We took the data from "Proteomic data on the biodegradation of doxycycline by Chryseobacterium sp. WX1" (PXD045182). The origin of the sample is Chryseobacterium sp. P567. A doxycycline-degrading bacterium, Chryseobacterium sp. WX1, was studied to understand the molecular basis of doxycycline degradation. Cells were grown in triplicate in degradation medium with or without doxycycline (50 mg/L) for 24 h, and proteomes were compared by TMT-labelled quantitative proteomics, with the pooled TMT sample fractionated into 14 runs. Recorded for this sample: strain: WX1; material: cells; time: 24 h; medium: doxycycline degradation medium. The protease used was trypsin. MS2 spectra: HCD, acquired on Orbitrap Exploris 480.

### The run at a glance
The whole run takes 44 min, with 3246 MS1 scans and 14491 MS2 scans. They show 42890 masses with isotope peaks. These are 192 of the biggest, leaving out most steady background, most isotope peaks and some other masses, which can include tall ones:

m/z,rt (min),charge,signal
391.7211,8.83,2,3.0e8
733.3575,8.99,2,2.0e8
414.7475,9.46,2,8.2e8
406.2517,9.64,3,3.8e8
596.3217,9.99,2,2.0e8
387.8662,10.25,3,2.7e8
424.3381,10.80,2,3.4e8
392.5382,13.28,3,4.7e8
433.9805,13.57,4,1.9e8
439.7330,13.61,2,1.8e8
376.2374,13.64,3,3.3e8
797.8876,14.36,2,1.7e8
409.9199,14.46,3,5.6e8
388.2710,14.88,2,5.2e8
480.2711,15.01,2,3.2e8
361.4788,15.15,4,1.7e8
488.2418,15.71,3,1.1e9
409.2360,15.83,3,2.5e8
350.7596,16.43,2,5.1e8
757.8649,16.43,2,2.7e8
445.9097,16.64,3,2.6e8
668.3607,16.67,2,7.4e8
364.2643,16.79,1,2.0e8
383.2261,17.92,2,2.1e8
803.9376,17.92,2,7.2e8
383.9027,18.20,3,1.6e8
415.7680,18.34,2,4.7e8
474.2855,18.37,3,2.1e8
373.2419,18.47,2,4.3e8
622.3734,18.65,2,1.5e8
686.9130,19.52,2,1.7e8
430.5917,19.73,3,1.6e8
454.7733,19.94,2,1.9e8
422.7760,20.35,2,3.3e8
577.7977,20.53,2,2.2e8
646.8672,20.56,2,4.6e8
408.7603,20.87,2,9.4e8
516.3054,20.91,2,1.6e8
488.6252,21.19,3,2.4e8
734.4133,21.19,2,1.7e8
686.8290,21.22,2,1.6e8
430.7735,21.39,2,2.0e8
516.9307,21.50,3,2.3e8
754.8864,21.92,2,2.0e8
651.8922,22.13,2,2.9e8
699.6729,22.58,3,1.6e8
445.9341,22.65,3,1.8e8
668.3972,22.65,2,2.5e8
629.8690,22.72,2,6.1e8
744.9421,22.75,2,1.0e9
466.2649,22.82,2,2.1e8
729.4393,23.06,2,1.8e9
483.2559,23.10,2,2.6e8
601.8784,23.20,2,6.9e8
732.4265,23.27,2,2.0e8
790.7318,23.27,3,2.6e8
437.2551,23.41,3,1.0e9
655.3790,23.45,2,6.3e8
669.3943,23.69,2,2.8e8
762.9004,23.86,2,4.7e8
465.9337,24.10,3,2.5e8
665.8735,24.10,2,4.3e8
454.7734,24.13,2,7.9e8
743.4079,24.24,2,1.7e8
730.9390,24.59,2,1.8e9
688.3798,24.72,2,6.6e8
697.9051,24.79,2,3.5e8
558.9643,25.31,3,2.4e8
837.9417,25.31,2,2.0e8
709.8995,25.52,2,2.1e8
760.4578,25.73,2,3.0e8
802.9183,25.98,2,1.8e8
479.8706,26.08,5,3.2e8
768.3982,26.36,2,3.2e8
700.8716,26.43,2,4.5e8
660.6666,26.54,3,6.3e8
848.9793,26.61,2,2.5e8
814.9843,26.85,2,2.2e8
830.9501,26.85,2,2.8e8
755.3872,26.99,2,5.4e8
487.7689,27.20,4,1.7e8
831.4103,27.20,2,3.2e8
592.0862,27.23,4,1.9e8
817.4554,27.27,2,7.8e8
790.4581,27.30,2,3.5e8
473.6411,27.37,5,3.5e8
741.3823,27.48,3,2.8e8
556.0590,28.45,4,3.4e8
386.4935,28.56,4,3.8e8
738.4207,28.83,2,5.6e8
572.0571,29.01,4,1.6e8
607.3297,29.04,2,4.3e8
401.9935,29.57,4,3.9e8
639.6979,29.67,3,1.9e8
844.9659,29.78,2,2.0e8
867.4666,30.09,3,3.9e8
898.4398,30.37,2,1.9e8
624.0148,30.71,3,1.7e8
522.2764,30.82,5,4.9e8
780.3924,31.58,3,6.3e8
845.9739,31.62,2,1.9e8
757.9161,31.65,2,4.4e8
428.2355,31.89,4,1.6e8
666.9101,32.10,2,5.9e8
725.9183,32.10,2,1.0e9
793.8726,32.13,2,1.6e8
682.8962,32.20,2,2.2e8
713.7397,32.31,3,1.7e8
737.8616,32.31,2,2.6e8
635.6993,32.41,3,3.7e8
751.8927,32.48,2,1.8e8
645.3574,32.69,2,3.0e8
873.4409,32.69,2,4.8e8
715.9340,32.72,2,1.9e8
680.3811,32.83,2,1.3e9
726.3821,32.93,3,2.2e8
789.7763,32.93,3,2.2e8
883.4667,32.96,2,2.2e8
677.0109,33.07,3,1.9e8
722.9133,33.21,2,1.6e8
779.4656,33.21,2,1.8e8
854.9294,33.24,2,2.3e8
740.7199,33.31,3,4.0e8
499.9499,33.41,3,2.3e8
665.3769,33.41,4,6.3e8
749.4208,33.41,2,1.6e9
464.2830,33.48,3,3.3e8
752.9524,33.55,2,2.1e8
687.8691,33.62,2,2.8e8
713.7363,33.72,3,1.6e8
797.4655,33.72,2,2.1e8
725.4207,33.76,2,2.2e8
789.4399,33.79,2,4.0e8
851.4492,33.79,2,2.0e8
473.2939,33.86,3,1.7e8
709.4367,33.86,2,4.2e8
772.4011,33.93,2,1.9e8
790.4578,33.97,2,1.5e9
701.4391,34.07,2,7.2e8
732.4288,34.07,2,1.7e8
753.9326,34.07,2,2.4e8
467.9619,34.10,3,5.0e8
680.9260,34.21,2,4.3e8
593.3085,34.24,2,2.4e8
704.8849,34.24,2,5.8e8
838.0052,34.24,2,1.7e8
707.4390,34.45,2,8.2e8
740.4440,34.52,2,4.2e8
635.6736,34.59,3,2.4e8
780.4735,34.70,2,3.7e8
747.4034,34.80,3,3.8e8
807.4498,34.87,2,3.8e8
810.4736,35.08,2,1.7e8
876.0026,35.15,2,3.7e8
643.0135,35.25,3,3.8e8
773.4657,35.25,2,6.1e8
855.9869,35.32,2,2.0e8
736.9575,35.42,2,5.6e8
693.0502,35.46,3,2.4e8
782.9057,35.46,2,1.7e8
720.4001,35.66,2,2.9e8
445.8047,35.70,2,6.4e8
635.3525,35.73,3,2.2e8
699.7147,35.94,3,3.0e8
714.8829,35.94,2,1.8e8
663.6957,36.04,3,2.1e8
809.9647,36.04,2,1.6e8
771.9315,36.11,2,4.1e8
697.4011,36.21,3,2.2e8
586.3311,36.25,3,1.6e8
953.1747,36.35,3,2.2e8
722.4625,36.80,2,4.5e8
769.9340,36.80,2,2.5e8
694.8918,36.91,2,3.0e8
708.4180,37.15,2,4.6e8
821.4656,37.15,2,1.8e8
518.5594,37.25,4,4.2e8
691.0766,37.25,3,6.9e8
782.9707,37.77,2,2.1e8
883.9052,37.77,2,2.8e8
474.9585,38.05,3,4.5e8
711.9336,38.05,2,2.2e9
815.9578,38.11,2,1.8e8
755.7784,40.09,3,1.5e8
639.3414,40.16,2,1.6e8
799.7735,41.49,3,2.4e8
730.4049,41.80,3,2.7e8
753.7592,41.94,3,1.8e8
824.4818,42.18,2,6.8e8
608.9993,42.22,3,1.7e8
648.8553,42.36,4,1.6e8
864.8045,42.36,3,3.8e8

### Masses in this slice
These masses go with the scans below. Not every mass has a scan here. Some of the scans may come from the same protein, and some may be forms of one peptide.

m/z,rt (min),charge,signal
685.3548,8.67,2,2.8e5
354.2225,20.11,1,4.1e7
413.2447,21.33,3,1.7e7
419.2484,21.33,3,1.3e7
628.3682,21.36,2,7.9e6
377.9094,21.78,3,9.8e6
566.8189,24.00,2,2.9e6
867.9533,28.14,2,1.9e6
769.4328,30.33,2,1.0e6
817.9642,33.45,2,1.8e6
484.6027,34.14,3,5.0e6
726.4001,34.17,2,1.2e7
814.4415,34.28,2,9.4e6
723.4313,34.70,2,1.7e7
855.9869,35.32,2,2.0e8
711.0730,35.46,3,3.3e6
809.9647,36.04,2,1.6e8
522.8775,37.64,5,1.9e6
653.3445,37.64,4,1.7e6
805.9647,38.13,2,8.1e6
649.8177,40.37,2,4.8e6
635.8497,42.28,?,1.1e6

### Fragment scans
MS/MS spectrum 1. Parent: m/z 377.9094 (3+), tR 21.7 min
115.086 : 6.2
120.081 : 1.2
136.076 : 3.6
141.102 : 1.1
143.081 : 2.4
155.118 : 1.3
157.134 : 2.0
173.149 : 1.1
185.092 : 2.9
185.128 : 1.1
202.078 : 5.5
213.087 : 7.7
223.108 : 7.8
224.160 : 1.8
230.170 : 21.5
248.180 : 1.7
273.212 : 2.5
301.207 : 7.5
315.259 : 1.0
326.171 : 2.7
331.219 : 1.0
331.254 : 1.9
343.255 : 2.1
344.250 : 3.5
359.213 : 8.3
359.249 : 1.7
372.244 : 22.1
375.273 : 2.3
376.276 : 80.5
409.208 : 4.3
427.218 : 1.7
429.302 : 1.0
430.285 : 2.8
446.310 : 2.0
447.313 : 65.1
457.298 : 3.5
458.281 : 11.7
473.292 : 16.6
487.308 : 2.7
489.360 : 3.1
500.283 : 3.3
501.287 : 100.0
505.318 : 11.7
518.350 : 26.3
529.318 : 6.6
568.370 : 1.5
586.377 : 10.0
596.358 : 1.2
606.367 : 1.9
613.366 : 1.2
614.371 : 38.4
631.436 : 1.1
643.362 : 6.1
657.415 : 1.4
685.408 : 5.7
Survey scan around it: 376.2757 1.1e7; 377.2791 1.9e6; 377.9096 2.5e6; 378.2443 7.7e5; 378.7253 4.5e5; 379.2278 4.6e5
Peak annotations:
- int AA-CO, 115.086
- int AA, 143.081
- int LA-CO, 157.134
- int LA, 185.128
- y2^2, 224.160
- whole tag, 230.170
- a1, 273.212
- b1, 301.207
- a2, 344.250
- y1-NH3, 359.249
- b2, 372.244
- y1, 376.276
- y2-H2O, 429.302
- y2-NH3, 430.285
- y2, 447.313
- a3, 473.292
- b3, 501.287
- y3, 518.350
- a4, 586.377
- b4-H2O, 596.358
- b4, 614.371
- y4, 631.436
- a5, 657.415
- b5, 685.408
Proposed peptide: (+229.16)-AAELAAK(+229.16), probability 0.80; alternatively (+229.16)-AAEIAAK(+229.16), probability 0.15
Source protein: Peptidase M23 (EU348_19870, A0A411DSK9, Chryseobacterium indologenes)

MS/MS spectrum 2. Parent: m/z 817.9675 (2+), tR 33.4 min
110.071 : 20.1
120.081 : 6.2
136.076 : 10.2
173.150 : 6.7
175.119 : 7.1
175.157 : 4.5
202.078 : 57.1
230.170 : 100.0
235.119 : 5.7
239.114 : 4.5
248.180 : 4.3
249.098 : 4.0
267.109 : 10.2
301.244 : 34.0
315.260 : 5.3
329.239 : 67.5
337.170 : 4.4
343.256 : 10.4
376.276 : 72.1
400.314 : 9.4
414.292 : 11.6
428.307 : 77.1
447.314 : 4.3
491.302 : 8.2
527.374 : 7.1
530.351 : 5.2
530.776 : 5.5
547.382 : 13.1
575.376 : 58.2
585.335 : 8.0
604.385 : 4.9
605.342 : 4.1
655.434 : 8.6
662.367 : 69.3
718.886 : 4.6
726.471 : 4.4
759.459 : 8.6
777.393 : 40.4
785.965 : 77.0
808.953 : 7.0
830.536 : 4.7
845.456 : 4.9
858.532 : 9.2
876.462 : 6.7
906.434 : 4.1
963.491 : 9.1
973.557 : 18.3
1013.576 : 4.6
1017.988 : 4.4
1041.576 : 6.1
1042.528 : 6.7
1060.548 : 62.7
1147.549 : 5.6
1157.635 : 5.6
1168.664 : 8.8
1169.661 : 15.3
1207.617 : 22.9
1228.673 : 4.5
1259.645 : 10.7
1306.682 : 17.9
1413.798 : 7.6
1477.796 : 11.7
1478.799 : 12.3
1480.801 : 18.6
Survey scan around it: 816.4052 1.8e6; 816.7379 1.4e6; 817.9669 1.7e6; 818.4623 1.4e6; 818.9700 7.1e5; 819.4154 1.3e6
Peak annotations:
- whole tag, 230.170
- a1, 315.260
- b1, 343.256
- y1, 376.276
- b2, 414.292
- y2, 447.314
- b3, 527.374
- y3-CH4SO, 530.351
- b4, 655.434
- b5, 726.471
- precursor-CH4SO^2, 785.965
- precursor-H2O^2, 808.953
- y6-CH4SO, 845.456
- a8, 1013.576
- b8, 1041.576
- y9-CH4SO, 1157.635
- y10-CH4SO, 1228.673
- b10, 1259.645
Proposed peptide: (+229.16)-LAIQAAEDM(+15.99)AK(+229.16), probability 0.45; alternatively (+229.16)-LALQAAEDM(+15.99)AK(+229.16), probability 0.45
Source protein: Pyruvate dehydrogenase complex E1 component subunit beta (EU348_05510, A0A411DJY8, Chryseobacterium indologenes)

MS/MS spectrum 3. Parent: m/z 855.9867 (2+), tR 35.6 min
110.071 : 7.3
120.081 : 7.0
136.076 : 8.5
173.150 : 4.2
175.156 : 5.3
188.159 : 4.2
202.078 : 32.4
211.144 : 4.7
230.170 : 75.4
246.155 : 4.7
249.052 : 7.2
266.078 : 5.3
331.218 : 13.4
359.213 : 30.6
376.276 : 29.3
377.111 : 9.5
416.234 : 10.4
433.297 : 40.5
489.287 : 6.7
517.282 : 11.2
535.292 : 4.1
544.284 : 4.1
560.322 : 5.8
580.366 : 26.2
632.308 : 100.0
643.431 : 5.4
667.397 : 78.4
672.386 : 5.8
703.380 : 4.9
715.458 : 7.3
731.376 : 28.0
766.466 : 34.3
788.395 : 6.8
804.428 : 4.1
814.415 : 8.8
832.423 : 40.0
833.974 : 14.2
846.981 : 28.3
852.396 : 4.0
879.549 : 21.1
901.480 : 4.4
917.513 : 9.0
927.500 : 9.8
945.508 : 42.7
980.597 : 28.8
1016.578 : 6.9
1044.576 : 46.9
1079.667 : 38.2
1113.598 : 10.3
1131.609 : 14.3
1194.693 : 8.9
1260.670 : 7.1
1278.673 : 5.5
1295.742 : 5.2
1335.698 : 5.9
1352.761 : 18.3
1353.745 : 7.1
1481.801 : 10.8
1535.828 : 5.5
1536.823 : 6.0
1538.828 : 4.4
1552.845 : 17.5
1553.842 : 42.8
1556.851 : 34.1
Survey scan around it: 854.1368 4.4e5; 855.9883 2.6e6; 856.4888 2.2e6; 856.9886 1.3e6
Peak annotations:
- Imm-F, 120.081
- whole tag, 230.170
- a1, 331.218
- b1, 359.213
- y1, 376.276
- b2, 416.234
- y2, 433.297
- a3, 489.287
- b3, 517.282
- y3, 580.366
- b4, 632.308
- y4, 667.397
- a5, 703.380
- b5, 731.376
- y5, 766.466
- a6, 804.428
- b6-H2O, 814.415
- b6, 832.423
- precursor-H2O^2, 846.981
- y6, 879.549
- a7, 917.513
- b7-H2O, 927.500
- b7, 945.508
- y7, 980.597
- a8, 1016.578
- b8, 1044.576
- y8, 1079.667
- b9-H2O, 1113.598
- b9, 1131.609
- y9, 1194.693
- b10-H2O, 1260.670
- b10, 1278.673
- y10, 1295.742
- b11, 1335.698
- y11, 1352.761
Proposed peptide: (+229.16)-EGTDVTLVSFGK(+229.16), probability 0.99
Source protein: Pyruvate dehydrogenase complex E1 component subunit beta (EU348_05510, A0A411DJY8, Chryseobacterium indologenes) (or a close relative)

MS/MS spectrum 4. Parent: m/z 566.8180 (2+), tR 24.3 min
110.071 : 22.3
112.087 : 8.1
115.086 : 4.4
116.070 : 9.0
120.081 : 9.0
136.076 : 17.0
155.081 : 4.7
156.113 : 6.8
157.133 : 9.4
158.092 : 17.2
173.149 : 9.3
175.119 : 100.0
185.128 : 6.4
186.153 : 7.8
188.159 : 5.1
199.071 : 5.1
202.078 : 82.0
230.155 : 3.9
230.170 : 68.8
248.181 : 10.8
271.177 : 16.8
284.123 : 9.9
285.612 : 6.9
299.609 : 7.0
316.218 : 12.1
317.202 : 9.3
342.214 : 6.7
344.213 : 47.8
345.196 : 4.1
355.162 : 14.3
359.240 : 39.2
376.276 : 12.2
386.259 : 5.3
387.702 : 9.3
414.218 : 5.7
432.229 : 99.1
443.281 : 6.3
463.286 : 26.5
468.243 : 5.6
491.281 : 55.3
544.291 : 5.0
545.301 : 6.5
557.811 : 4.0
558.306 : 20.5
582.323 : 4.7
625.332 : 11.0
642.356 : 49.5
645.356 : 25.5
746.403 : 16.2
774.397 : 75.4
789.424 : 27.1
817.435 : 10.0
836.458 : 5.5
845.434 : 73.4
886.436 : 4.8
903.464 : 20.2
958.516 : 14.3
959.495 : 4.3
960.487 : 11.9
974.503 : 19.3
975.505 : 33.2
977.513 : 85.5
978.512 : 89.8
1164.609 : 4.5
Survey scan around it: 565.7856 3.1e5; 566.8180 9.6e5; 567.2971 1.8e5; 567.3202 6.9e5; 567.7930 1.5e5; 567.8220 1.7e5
Peak annotations:
- Imm-R-NH3, 112.087
- Imm-F, 120.081
- int PG, 155.081
- int AI-CO, 157.133
- y1-NH3, 158.092
- y1, 175.119
- int AI, 185.128
- whole tag, 230.170
- y2-NH3, 271.177
- int PGE, 284.123
- a1, 316.218
- y3-NH3, 342.214
- b1, 344.213
- int PGEA, 355.162
- y3, 359.240
- a2, 463.286
- int PGEAI, 468.243
- b2, 491.281
- y5, 545.301
- precursor-H2O^2, 557.811
- precursor-NH3^2, 558.306
- y6-NH3, 625.332
- y6, 642.356
- b4, 645.356
- a5, 746.403
- b5, 774.397
- y7, 789.424
- a6, 817.435
- b6, 845.434
- b7, 958.516
Proposed peptide: (+229.16)-NFPGEAIR, probability 0.99
Source protein: Cell division ATP-binding protein FtsE (EG352_12800, A0AAD1DV90, Chryseobacterium indologenes)

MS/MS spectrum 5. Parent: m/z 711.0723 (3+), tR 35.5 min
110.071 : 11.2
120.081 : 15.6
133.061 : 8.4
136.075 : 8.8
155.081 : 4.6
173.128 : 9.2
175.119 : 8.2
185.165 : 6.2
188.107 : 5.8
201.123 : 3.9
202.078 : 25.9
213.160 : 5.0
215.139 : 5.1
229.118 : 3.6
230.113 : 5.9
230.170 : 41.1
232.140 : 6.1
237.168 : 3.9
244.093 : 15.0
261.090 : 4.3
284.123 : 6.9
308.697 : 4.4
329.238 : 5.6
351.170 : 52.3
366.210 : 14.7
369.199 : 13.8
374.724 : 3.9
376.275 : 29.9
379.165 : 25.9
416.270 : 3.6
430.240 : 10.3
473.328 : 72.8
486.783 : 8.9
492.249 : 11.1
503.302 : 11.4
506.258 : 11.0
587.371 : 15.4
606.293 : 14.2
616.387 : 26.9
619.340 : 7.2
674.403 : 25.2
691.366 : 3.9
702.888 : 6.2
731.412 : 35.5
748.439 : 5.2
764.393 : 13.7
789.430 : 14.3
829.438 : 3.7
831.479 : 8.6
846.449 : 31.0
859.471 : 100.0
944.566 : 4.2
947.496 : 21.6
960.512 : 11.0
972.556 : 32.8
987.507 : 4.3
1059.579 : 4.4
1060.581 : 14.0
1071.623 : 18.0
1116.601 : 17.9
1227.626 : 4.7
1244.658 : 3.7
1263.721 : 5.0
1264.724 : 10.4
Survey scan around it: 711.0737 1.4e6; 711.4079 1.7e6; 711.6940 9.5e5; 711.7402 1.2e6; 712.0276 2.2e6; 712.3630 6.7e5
Peak annotations:
- int SI-CO, 173.128
- int IV-CO, 185.165
- int SI, 201.123
- int IV, 213.160
- int IT, 215.139
- int ID, 229.118
- whole tag, 230.170
- y2^2, 237.168
- int DQ, 244.093
- b1, 329.238
- y1, 376.275
- b2, 416.270
- y2, 473.328
- b3, 503.302
- y3, 587.371
- b4, 616.387
- y4, 674.403
- b5, 731.412
- y5, 789.430
- a6, 831.479
- y6, 846.449
- b6, 859.471
- a7, 944.566
- y7, 947.496
- b7, 972.556
- y8, 1060.581
- b8, 1071.623
Proposed peptide: (+229.16)-VSSIDQIVITGN(+0.98)SNPK(+229.16), probability 0.99
Source protein: TonB-dependent receptor (EU348_06015, A0A411DK81, Chryseobacterium indologenes)

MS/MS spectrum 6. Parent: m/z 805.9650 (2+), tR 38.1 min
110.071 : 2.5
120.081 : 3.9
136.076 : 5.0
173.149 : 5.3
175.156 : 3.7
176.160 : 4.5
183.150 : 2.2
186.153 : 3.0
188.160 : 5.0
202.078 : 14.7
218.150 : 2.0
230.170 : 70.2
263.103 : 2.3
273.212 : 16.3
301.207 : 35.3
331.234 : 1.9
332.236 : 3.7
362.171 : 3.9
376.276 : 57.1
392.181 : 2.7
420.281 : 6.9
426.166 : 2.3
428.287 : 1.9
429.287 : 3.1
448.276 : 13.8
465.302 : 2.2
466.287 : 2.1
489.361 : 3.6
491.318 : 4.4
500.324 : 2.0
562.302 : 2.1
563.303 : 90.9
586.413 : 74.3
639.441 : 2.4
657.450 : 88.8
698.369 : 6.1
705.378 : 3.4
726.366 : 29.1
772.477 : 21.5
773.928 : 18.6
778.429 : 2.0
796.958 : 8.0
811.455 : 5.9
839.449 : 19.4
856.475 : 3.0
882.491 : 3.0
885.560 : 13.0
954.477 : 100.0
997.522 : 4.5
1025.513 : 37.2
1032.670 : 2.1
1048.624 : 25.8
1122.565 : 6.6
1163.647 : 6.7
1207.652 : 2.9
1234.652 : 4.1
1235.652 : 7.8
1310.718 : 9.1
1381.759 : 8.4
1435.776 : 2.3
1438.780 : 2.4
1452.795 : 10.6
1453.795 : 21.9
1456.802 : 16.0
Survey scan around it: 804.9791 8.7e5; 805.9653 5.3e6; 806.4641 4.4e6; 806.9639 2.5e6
Peak annotations:
- Imm-F, 120.081
- Imm-Y, 136.076
- whole tag, 230.170
- int FD, 263.103
- a1, 273.212
- b1, 301.207
- y1, 376.276
- int DYL, 392.181
- a2, 420.281
- int FDY, 426.166
- b2, 448.276
- y2, 489.361
- b3, 563.303
- y3, 586.413
- y4-H2O, 639.441
- y4, 657.450
- a4, 698.369
- b4, 726.366
- y5, 772.477
- precursor-H2O^2, 796.958
- a5, 811.455
- b5, 839.449
- y6, 885.560
- b6, 954.477
- a7, 997.522
- b7, 1025.513
- y7, 1048.624
- b8, 1122.565
- y8, 1163.647
- a9, 1207.652
- b9, 1235.652
- y9, 1310.718
Proposed peptide: (+229.16)-AFDYLDAPIK(+229.16), probability 0.99
Source protein: Pyruvate dehydrogenase complex E1 component subunit beta (EU348_05510, A0A411DJY8, Chryseobacterium indologenes)

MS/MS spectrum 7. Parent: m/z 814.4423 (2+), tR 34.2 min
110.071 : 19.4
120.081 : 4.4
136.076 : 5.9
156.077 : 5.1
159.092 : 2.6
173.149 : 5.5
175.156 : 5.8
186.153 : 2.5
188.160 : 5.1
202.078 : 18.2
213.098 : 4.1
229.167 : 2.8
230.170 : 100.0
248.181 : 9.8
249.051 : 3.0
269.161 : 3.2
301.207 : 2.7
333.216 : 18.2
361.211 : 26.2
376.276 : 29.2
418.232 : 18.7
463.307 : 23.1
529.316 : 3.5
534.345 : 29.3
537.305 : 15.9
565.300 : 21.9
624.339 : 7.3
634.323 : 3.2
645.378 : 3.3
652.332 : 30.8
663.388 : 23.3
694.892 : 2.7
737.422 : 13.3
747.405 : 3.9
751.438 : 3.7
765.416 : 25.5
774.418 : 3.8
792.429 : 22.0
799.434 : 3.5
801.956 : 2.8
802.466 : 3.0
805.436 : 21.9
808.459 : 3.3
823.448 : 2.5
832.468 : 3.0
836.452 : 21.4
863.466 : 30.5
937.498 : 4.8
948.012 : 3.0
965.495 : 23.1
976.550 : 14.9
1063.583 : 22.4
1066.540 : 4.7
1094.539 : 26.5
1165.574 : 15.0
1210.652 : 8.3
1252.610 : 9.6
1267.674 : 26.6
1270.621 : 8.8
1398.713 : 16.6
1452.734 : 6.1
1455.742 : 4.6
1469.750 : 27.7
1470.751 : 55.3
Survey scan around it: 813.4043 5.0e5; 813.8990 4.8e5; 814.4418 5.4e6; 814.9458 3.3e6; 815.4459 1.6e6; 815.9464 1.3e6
Peak annotations:
- Imm-F, 120.081
- whole tag, 230.170
- a1, 333.216
- b1, 361.211
- y1, 376.276
- b2, 418.232
- y2, 463.307
- y3, 534.345
- a3, 537.305
- b3, 565.300
- a4, 624.339
- b4-H2O, 634.323
- y4-H2O, 645.378
- b4, 652.332
- y4, 663.388
- a5, 737.422
- b5-H2O, 747.405
- b5, 765.416
- y5-H2O, 774.418
- y5, 792.429
- precursor-H2O^2, 805.436
- a6, 808.459
- b6, 836.452
- y6, 863.466
- a7, 937.498
- b7, 965.495
- y7, 976.550
- y8, 1063.583
- a8, 1066.540
- b8, 1094.539
- b9, 1165.574
- y9, 1210.652
- b10, 1252.610
- y10, 1267.674
Proposed peptide: (+229.16)-MGFSLAEEASK(+229.16), probability 0.99
Source protein: Coenzyme A biosynthesis bifunctional protein CoaBC (coaBC, A0A0N1KSH1, Chryseobacterium indologenes)

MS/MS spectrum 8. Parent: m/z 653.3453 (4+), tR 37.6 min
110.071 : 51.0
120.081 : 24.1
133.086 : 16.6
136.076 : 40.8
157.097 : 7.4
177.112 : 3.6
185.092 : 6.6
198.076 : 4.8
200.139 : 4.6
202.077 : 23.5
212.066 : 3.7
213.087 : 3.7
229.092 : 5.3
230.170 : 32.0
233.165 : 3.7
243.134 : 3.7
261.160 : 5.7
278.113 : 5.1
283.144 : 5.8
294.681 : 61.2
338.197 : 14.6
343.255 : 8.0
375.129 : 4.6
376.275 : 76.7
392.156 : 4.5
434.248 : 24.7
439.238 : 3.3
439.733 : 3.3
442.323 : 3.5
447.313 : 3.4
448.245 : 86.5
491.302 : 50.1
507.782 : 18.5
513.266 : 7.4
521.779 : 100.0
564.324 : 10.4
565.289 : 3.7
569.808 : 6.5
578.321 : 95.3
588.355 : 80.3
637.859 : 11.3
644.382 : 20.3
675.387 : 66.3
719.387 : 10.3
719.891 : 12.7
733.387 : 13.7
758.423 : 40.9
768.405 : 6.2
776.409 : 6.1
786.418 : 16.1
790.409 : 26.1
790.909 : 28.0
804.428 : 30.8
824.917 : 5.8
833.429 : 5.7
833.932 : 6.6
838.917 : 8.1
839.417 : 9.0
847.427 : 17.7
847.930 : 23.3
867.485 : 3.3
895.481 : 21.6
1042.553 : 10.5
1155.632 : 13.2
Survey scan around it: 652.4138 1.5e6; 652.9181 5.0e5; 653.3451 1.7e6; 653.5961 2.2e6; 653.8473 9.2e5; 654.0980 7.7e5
Peak annotations:
- Imm-H, 110.071
- Imm-F, 120.081
- Imm-Y, 136.076
- int SP-CO, 157.097
- int SP, 185.092
- int PD, 213.087
- int NN, 229.092
- whole tag, 230.170
- int FI-CO, 233.165
- int LE, 243.134
- int FI, 261.160
- int YN, 278.113
- y3^2, 294.681
- y4^2, 338.197
- b1, 343.255
- y1, 376.275
- int YNN, 392.156
- b6-H2O^2, 439.238
- b6-NH3^2, 439.733
- b2, 442.323
- b6^2, 448.245
- y2, 491.302
- b7-NH3^2, 513.266
- b7^2, 521.779
- b8-NH3^2, 569.808
- b8^2, 578.321
- y3, 588.355
- b4, 644.382
- y4, 675.387
- b10^2, 733.387
- b5, 758.423
- y5-H2O, 786.418
- b11^2, 790.409
- b11^2+i, 790.909
- y5, 804.428
- b12-NH3^2, 838.917
- b12-NH3^2+i, 839.417
- b12^2, 847.427
- b12^2+i, 847.930
- a6, 867.485
- b6, 895.481
- b7, 1042.553
- b8, 1155.632
Proposed peptide: (+229.16)-LVSDNHFIFYNNLESPDK(+229.16), probability 0.99
Source protein: TerD family protein (EU348_14690, A0A411DPR9, Chryseobacterium indologenes)

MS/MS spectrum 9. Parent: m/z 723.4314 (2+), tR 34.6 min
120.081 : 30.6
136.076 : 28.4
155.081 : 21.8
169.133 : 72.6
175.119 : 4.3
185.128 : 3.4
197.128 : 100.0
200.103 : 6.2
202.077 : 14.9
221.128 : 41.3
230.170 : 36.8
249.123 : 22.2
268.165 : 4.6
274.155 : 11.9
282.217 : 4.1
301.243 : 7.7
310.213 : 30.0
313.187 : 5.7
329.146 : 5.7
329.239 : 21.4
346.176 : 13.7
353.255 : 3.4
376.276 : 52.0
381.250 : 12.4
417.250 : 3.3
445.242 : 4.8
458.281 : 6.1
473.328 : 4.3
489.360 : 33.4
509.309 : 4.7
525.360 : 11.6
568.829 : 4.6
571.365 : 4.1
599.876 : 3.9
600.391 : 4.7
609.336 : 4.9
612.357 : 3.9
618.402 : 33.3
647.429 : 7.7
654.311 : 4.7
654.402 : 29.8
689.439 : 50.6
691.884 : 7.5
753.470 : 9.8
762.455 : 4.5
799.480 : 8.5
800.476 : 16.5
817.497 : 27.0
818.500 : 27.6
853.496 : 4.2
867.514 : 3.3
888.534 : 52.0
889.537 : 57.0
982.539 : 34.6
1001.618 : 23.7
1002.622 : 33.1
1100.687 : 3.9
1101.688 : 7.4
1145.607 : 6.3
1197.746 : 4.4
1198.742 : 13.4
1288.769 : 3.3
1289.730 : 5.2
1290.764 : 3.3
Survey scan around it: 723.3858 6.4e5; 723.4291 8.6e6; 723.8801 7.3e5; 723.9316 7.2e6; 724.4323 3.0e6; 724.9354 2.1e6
Peak annotations:
- Imm-F, 120.081
- a2, 221.128
- whole tag, 230.170
- b2, 249.123
- int PVI, 310.213
- int IAQ, 313.187
- int QAE, 329.146
- b3, 346.176
- y1, 376.276
- int PVIA, 381.250
- a4, 417.250
- b4, 445.242
- y2, 489.360
- int PVIAQ, 509.309
- y3-H2O, 600.391
- y3, 618.402
- y4, 689.439
- y5-H2O, 799.480
- y5-NH3, 800.476
- y5, 817.497
- y5+i, 818.500
- y6, 888.534
- y6+i, 889.537
- y7, 1001.618
- y8, 1100.687
- y9, 1197.746
Proposed peptide: TFPVIAQAELK(+229.16), probability 0.99
Source protein: Hydrogenase (EG352_15725, A0A1Z3W6N2, Chryseobacterium indologenes)

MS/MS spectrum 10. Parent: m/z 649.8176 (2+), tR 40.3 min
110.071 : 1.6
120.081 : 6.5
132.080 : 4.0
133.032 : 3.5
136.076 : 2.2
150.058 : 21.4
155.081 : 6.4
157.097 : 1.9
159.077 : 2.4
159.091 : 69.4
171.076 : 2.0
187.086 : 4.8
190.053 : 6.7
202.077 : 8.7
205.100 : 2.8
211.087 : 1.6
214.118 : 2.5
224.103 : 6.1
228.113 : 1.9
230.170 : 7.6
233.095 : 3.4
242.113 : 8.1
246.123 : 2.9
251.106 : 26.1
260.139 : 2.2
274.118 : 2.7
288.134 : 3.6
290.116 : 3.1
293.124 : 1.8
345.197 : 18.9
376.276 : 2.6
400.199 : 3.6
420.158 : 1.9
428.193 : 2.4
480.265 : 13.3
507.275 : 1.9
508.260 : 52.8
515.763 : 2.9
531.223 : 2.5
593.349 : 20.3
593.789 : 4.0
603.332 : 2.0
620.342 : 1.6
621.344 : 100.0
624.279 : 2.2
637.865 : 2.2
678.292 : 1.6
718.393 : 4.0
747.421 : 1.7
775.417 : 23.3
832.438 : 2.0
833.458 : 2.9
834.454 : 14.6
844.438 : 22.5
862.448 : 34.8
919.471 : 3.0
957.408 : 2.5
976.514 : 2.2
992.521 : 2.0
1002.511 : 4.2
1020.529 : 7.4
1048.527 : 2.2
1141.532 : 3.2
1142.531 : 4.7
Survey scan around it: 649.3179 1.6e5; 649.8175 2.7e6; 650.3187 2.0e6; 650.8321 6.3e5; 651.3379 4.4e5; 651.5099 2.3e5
Peak annotations:
- Imm-Y, 136.076
- y1, 150.058
- int PG, 155.081
- Imm-W, 159.091
- int PGS-H2O, 224.103
- whole tag, 230.170
- y2-H2O, 233.095
- int PGS, 242.113
- int SW-CO, 246.123
- y2, 251.106
- int WT-CO, 260.139
- int SW, 274.118
- int WT, 288.134
- b1, 345.197
- int PGSW, 428.193
- a2, 480.265
- b2, 508.260
- a3, 593.349
- b3-H2O, 603.332
- b3, 621.344
- y6, 678.292
- b4, 718.393
- a5, 747.421
- b5, 775.417
- a6, 834.454
- b6-H2O, 844.438
- b6, 862.448
- a7, 1020.529
- b7, 1048.527
Proposed peptide: (+229.16)-DYLPGSWTM, probability 0.99
Source protein: Hydrogenase (EG352_15725, A0A1Z3W6N2, Chryseobacterium indologenes)

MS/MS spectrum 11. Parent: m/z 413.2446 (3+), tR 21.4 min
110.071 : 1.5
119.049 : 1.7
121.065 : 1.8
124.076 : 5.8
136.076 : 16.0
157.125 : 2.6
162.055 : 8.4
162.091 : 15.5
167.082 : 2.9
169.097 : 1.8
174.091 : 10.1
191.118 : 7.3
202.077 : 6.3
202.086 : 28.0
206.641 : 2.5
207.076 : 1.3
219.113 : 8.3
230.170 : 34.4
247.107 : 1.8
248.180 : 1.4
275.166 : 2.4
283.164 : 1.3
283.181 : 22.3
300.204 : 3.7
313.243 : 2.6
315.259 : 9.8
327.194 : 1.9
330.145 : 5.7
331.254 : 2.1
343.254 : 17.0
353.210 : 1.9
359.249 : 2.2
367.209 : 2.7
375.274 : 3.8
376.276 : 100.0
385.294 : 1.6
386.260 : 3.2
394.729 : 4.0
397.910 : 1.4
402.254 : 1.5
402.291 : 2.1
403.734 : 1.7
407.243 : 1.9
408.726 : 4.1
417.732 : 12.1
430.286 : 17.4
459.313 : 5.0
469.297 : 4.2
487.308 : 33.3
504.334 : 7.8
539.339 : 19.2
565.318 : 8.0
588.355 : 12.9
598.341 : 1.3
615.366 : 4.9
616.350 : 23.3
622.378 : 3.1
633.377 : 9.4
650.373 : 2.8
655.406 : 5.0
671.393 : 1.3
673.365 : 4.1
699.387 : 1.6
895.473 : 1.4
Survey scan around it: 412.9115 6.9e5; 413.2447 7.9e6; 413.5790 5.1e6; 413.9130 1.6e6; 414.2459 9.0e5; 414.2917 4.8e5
Peak annotations:
- Imm-Y, 136.076
- int T(-18.01)Y-CO, 219.113
- whole tag, 230.170
- int T(-18.01)Y, 247.107
- a1, 315.259
- b1, 343.254
- y1-NH3, 359.249
- y4-H2O^2, 367.209
- y1, 376.276
- a2, 402.291
- precursor-H2O^3, 407.243
- b2, 430.286
- a3, 459.313
- b3-H2O, 469.297
- b3, 487.308
- y2, 539.339
- a4, 588.355
- b4-H2O, 598.341
- b4, 616.350
- y3, 622.378
- a5, 671.393
- b5, 699.387
- y6, 895.473
Proposed peptide: (+229.16)-ISGET(-18.01)YK(+229.16), probability 0.90
Source protein: Hydrogenase (EG352_15725, A0A1Z3W6N2, Chryseobacterium indologenes)

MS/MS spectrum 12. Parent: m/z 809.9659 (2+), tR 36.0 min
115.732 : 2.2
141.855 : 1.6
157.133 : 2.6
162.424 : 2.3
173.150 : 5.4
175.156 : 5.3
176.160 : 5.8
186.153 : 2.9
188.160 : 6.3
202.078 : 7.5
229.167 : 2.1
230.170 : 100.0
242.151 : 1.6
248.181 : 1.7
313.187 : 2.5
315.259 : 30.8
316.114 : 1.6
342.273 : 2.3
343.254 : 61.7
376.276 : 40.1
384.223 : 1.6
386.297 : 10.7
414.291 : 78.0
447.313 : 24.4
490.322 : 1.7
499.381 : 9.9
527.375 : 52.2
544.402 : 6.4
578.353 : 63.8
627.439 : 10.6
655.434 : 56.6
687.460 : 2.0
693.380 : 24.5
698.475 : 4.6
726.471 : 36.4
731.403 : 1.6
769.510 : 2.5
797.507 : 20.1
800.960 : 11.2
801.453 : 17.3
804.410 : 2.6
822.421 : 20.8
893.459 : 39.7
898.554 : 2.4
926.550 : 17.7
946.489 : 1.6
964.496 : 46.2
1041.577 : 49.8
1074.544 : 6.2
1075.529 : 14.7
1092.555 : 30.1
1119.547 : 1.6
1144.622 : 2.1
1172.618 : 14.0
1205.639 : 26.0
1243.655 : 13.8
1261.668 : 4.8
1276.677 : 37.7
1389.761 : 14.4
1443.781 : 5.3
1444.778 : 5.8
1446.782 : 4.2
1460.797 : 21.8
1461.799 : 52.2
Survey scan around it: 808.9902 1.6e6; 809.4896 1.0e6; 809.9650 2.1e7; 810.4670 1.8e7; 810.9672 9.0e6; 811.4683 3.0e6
Peak annotations:
- whole tag, 230.170
- int IQ, 242.151
- int AIQ, 313.187
- a1, 315.259
- int AED, 316.114
- b1, 343.254
- y1, 376.276
- int AIQA, 384.223
- a2, 386.297
- b2, 414.291
- y2, 447.313
- a3, 499.381
- b3, 527.375
- y3, 578.353
- a4, 627.439
- b4, 655.434
- y4, 693.380
- a5, 698.475
- b5, 726.471
- a6, 769.510
- b6, 797.507
- precursor-H2O^2, 800.960
- precursor-NH3^2, 801.453
- y5-H2O, 804.410
- y5, 822.421
- y6, 893.459
- a7, 898.554
- b7, 926.550
- y7-H2O, 946.489
- y7, 964.496
- b8, 1041.577
- y8-H2O, 1074.544
- y8-NH3, 1075.529
- y8, 1092.555
- a9, 1144.622
- b9, 1172.618
- y9, 1205.639
- b10, 1243.655
- y10, 1276.677
Proposed peptide: (+229.16)-LAIQAAEDMAK(+229.16), probability 0.50; alternatively (+229.16)-LALQAAEDMAK(+229.16), probability 0.50
Source protein: Pyruvate dehydrogenase complex E1 component subunit beta (EU348_05510, A0A411DJY8, Chryseobacterium indologenes)

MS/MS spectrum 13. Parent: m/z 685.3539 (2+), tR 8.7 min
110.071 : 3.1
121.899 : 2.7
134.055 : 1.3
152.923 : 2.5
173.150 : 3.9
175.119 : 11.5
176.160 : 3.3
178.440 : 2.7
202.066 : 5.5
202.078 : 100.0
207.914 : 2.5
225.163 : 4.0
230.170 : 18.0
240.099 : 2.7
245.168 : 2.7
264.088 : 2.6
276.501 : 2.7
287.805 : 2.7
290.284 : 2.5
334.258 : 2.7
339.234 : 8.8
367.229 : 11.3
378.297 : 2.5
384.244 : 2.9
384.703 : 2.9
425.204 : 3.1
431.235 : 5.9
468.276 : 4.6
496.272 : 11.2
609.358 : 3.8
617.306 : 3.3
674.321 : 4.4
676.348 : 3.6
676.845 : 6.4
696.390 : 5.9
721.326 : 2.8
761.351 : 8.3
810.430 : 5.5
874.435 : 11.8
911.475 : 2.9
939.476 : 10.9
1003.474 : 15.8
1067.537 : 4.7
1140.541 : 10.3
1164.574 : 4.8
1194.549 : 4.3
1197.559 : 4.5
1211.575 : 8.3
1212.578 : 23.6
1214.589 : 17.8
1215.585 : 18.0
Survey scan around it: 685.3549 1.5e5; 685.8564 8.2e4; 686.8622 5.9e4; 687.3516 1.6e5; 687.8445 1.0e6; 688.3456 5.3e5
Peak annotations:
- Imm-H, 110.071
- y1, 175.119
- whole tag, 230.170
- a1, 339.234
- b1, 367.229
- y3, 431.235
- a2, 468.276
- b2, 496.272
- b3, 609.358
- y5, 617.306
- y6, 674.321
- precursor-H2O^2, 676.348
- precursor-NH3^2, 676.845
- b4, 696.390
- y7, 761.351
- b6, 810.430
- y8, 874.435
- a7, 911.475
- b7, 939.476
- y9, 1003.474
- b8, 1067.537
Proposed peptide: (+229.16)-HELSGGEQQR, probability 0.99
Source protein: Cell division ATP-binding protein FtsE (EG352_12800, A0AAD1DV90, Chryseobacterium indologenes)

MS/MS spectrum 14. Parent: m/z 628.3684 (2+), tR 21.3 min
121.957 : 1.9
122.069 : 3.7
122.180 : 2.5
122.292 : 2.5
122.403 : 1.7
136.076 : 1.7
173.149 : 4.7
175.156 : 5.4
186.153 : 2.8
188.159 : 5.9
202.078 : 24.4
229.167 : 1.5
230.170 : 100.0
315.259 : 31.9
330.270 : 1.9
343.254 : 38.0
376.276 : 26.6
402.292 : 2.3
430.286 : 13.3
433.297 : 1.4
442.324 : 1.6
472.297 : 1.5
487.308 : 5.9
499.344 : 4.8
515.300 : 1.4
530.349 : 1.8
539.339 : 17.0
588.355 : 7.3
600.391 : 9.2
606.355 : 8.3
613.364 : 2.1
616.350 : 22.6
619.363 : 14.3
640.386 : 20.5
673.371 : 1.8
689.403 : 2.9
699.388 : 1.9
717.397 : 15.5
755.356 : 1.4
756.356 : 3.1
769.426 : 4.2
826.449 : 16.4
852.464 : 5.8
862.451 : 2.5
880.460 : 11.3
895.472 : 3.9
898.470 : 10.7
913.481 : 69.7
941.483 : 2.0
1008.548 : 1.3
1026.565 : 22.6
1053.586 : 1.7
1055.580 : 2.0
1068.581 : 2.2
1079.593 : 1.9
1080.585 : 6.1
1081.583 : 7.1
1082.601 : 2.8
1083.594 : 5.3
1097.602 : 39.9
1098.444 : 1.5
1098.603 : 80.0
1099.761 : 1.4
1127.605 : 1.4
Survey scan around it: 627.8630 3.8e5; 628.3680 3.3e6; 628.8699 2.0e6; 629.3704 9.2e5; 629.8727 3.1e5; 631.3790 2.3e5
Against scan 11, the neutral mass is about 18.01 Da heavier. Shared peaks include scan 11's b1, b2, b3, b4, y1 and y2. Shifted by that mass: that scan's b5 to 717.397, y3 to 640.386, y6 to 913.481.
Peak annotations:
- Imm-Y, 136.076
- whole tag, 230.170
- a1, 315.259
- b1, 343.254
- y1, 376.276
- a2, 402.292
- b2, 430.286
- b3, 487.308
- y2, 539.339
- a4, 588.355
- b4, 616.350
- precursor-H2O^2, 619.363
- y3, 640.386
- a5, 689.403
- b5-H2O, 699.388
- b5, 717.397
- y4, 769.426
- y5, 826.449
- a6, 852.464
- b6-H2O, 862.451
- b6, 880.460
- y6-H2O, 895.472
- y6, 913.481
Proposed peptide: (+229.16)-ISGETYK(+229.16), probability 0.99
Source protein: Hydrogenase (EG352_15725, A0A1Z3W6N2, Chryseobacterium indologenes)

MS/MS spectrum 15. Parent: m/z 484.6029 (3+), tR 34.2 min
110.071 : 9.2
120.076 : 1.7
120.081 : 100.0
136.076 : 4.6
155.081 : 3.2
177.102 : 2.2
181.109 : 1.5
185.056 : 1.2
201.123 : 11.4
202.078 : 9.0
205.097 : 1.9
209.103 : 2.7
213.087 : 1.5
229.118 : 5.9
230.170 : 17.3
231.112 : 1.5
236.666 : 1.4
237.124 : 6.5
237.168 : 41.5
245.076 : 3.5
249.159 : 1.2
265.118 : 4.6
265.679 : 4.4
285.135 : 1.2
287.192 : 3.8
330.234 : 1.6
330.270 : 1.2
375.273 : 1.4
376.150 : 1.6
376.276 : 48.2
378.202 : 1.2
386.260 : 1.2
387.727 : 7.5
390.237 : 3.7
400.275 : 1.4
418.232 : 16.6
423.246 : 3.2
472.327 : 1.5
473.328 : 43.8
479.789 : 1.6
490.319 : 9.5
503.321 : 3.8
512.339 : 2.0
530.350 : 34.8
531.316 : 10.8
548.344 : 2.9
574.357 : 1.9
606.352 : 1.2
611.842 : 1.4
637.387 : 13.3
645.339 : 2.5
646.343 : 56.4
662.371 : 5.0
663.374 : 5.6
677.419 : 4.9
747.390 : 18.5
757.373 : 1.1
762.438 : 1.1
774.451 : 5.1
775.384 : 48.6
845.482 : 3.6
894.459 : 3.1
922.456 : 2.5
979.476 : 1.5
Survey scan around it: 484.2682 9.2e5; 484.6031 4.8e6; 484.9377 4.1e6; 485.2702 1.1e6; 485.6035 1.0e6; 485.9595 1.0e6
Peak annotations:
- Imm-F, 120.081
- int GP, 155.081
- int FG-CO, 177.102
- int LD-CO, 201.123
- int FG, 205.097
- int LD, 229.118
- whole tag, 230.170
- y2^2, 237.168
- int DE, 245.076
- y3^2, 265.679
- b1, 287.192
- y1, 376.276
- a2, 390.237
- b2, 418.232
- y2, 473.328
- a3, 503.321
- y3-H2O, 512.339
- y3, 530.350
- b3, 531.316
- b4, 646.343
- y4, 677.419
- a5, 747.390
- b5-H2O, 757.373
- b5, 775.384
- a6, 894.459
- b6, 922.456
- b7, 979.476
Proposed peptide: (+229.16)-GMLDEFGPK(+229.16), probability 0.99
Source protein: Pyruvate dehydrogenase complex E1 component subunit beta (EU348_05510, A0A411DJY8, Chryseobacterium indologenes)

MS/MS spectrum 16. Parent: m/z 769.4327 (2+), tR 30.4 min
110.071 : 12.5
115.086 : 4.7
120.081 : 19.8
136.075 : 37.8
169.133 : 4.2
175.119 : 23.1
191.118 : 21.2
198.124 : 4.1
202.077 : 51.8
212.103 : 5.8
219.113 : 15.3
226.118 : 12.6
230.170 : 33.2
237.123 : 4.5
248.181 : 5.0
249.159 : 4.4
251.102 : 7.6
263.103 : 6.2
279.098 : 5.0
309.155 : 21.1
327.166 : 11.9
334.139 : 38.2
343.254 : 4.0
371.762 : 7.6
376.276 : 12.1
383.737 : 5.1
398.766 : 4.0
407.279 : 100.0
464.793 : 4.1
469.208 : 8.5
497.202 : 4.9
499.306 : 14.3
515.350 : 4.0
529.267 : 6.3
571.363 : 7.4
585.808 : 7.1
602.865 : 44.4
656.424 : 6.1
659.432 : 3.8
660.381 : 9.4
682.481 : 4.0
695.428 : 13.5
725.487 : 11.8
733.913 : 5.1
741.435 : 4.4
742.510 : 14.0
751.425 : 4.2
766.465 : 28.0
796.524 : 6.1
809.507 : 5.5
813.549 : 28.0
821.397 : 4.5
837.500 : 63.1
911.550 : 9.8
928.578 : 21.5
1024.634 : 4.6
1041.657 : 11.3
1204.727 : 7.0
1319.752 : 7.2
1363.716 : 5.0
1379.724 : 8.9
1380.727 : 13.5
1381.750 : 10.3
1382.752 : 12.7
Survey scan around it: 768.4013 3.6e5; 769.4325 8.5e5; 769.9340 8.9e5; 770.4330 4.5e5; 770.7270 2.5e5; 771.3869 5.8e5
Peak annotations:
- Imm-F, 120.081
- Imm-Y, 136.075
- y1, 175.119
- a2, 191.118
- b2, 219.113
- whole tag, 230.170
- int DY-CO, 251.102
- int FD, 263.103
- int DY, 279.098
- b3, 334.139
- y5-NH3^2, 398.766
- y5^2, 407.279
- y6^2, 464.793
- a4, 469.208
- b4, 497.202
- y2-NH3, 515.350
- y8^2, 602.865
- y9^2, 660.381
- y4-NH3, 725.487
- y10^2, 733.913
- y4, 742.510
- y5-NH3, 796.524
- y5, 813.549
- y6-NH3, 911.550
- y6, 928.578
- y7-NH3, 1024.634
- y7, 1041.657
- y8, 1204.727
- y9, 1319.752
Proposed peptide: AFDYLDAPIK(+229.16)R, probability 0.99
Source protein: Pyruvate dehydrogenase complex E1 component subunit beta (EU348_05510, A0A411DJY8, Chryseobacterium indologenes)

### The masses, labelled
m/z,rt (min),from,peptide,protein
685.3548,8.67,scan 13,(+229.16)-HELSGGEQQR,Cell division ATP-binding protein FtsE (A0AAD1DV90)
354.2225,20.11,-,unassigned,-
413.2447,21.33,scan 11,(+229.16)-ISGET(-18.01)YK(+229.16),Hydrogenase (A0A1Z3W6N2)
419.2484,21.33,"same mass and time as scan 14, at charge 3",(+229.16)-ISGETYK(+229.16),Hydrogenase (A0A1Z3W6N2)
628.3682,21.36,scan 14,(+229.16)-ISGETYK(+229.16),Hydrogenase (A0A1Z3W6N2)
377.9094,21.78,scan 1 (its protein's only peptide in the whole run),(+229.16)-AAELAAK(+229.16) (I or L uncertain),Peptidase M23 (A0A411DSK9) (rests on one peptide)
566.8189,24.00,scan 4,(+229.16)-NFPGEAIR,Cell division ATP-binding protein FtsE (A0AAD1DV90)
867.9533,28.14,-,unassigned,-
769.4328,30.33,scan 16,AFDYLDAPIK(+229.16)R,Pyruvate dehydrogenase complex E1 component subunit beta (A0A411DJY8)
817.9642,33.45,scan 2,(+229.16)-LAIQAAEDM(+15.99)AK(+229.16) (I or L uncertain),Pyruvate dehydrogenase complex E1 component subunit beta (A0A411DJY8)
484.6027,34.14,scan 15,(+229.16)-GMLDEFGPK(+229.16),Pyruvate dehydrogenase complex E1 component subunit beta (A0A411DJY8)
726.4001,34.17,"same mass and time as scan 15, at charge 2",(+229.16)-GMLDEFGPK(+229.16),Pyruvate dehydrogenase complex E1 component subunit beta (A0A411DJY8)
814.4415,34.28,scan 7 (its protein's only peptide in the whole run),(+229.16)-MGFSLAEEASK(+229.16),coaBC (rests on one peptide)
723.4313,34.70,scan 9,TFPVIAQAELK(+229.16),Hydrogenase (A0A1Z3W6N2)
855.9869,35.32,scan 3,(+229.16)-EGTDVTLVSFGK(+229.16),Pyruvate dehydrogenase complex E1 component subunit beta (A0A411DJY8) (or a close relative)
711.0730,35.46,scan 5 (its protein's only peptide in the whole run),(+229.16)-VSSIDQIVITGN(+0.98)SNPK(+229.16),TonB-dependent receptor (A0A411DK81) (rests on one peptide)
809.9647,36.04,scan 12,(+229.16)-LAIQAAEDMAK(+229.16) (I or L uncertain),Pyruvate dehydrogenase complex E1 component subunit beta (A0A411DJY8)
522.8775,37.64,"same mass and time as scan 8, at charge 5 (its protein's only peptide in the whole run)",(+229.16)-LVSDNHFIFYNNLESPDK(+229.16),TerD family protein (A0A411DPR9) (rests on one peptide)
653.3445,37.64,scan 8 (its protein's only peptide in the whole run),(+229.16)-LVSDNHFIFYNNLESPDK(+229.16),TerD family protein (A0A411DPR9) (rests on one peptide)
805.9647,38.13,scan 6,(+229.16)-AFDYLDAPIK(+229.16),Pyruvate dehydrogenase complex E1 component subunit beta (A0A411DJY8)
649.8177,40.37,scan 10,(+229.16)-DYLPGSWTM,Hydrogenase (A0A1Z3W6N2)
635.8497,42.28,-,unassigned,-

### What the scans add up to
- Scans 2, 3, 6, 12, 15 and 16: 5 peptides of Pyruvate dehydrogenase complex E1 component subunit beta (EU348_05510, A0A411DJY8, Chryseobacterium indologenes). These scans cover residues 43-51, 200-211, 215-225 and 280-290 of its 326 residues. 1 of the peptides could also come from a close relative.
- Scans 4 and 13: 2 peptides of Cell division ATP-binding protein FtsE (EG352_12800, A0AAD1DV90, Chryseobacterium indologenes). These scans cover residues 146-155 and 213-220 of its 236 residues.
- Scans 9, 10, 11 and 14: 3 peptides of Hydrogenase (EG352_15725, A0A1Z3W6N2, Chryseobacterium indologenes). These scans cover residues 400-408, 436-446 and 451-457 of its 465 residues.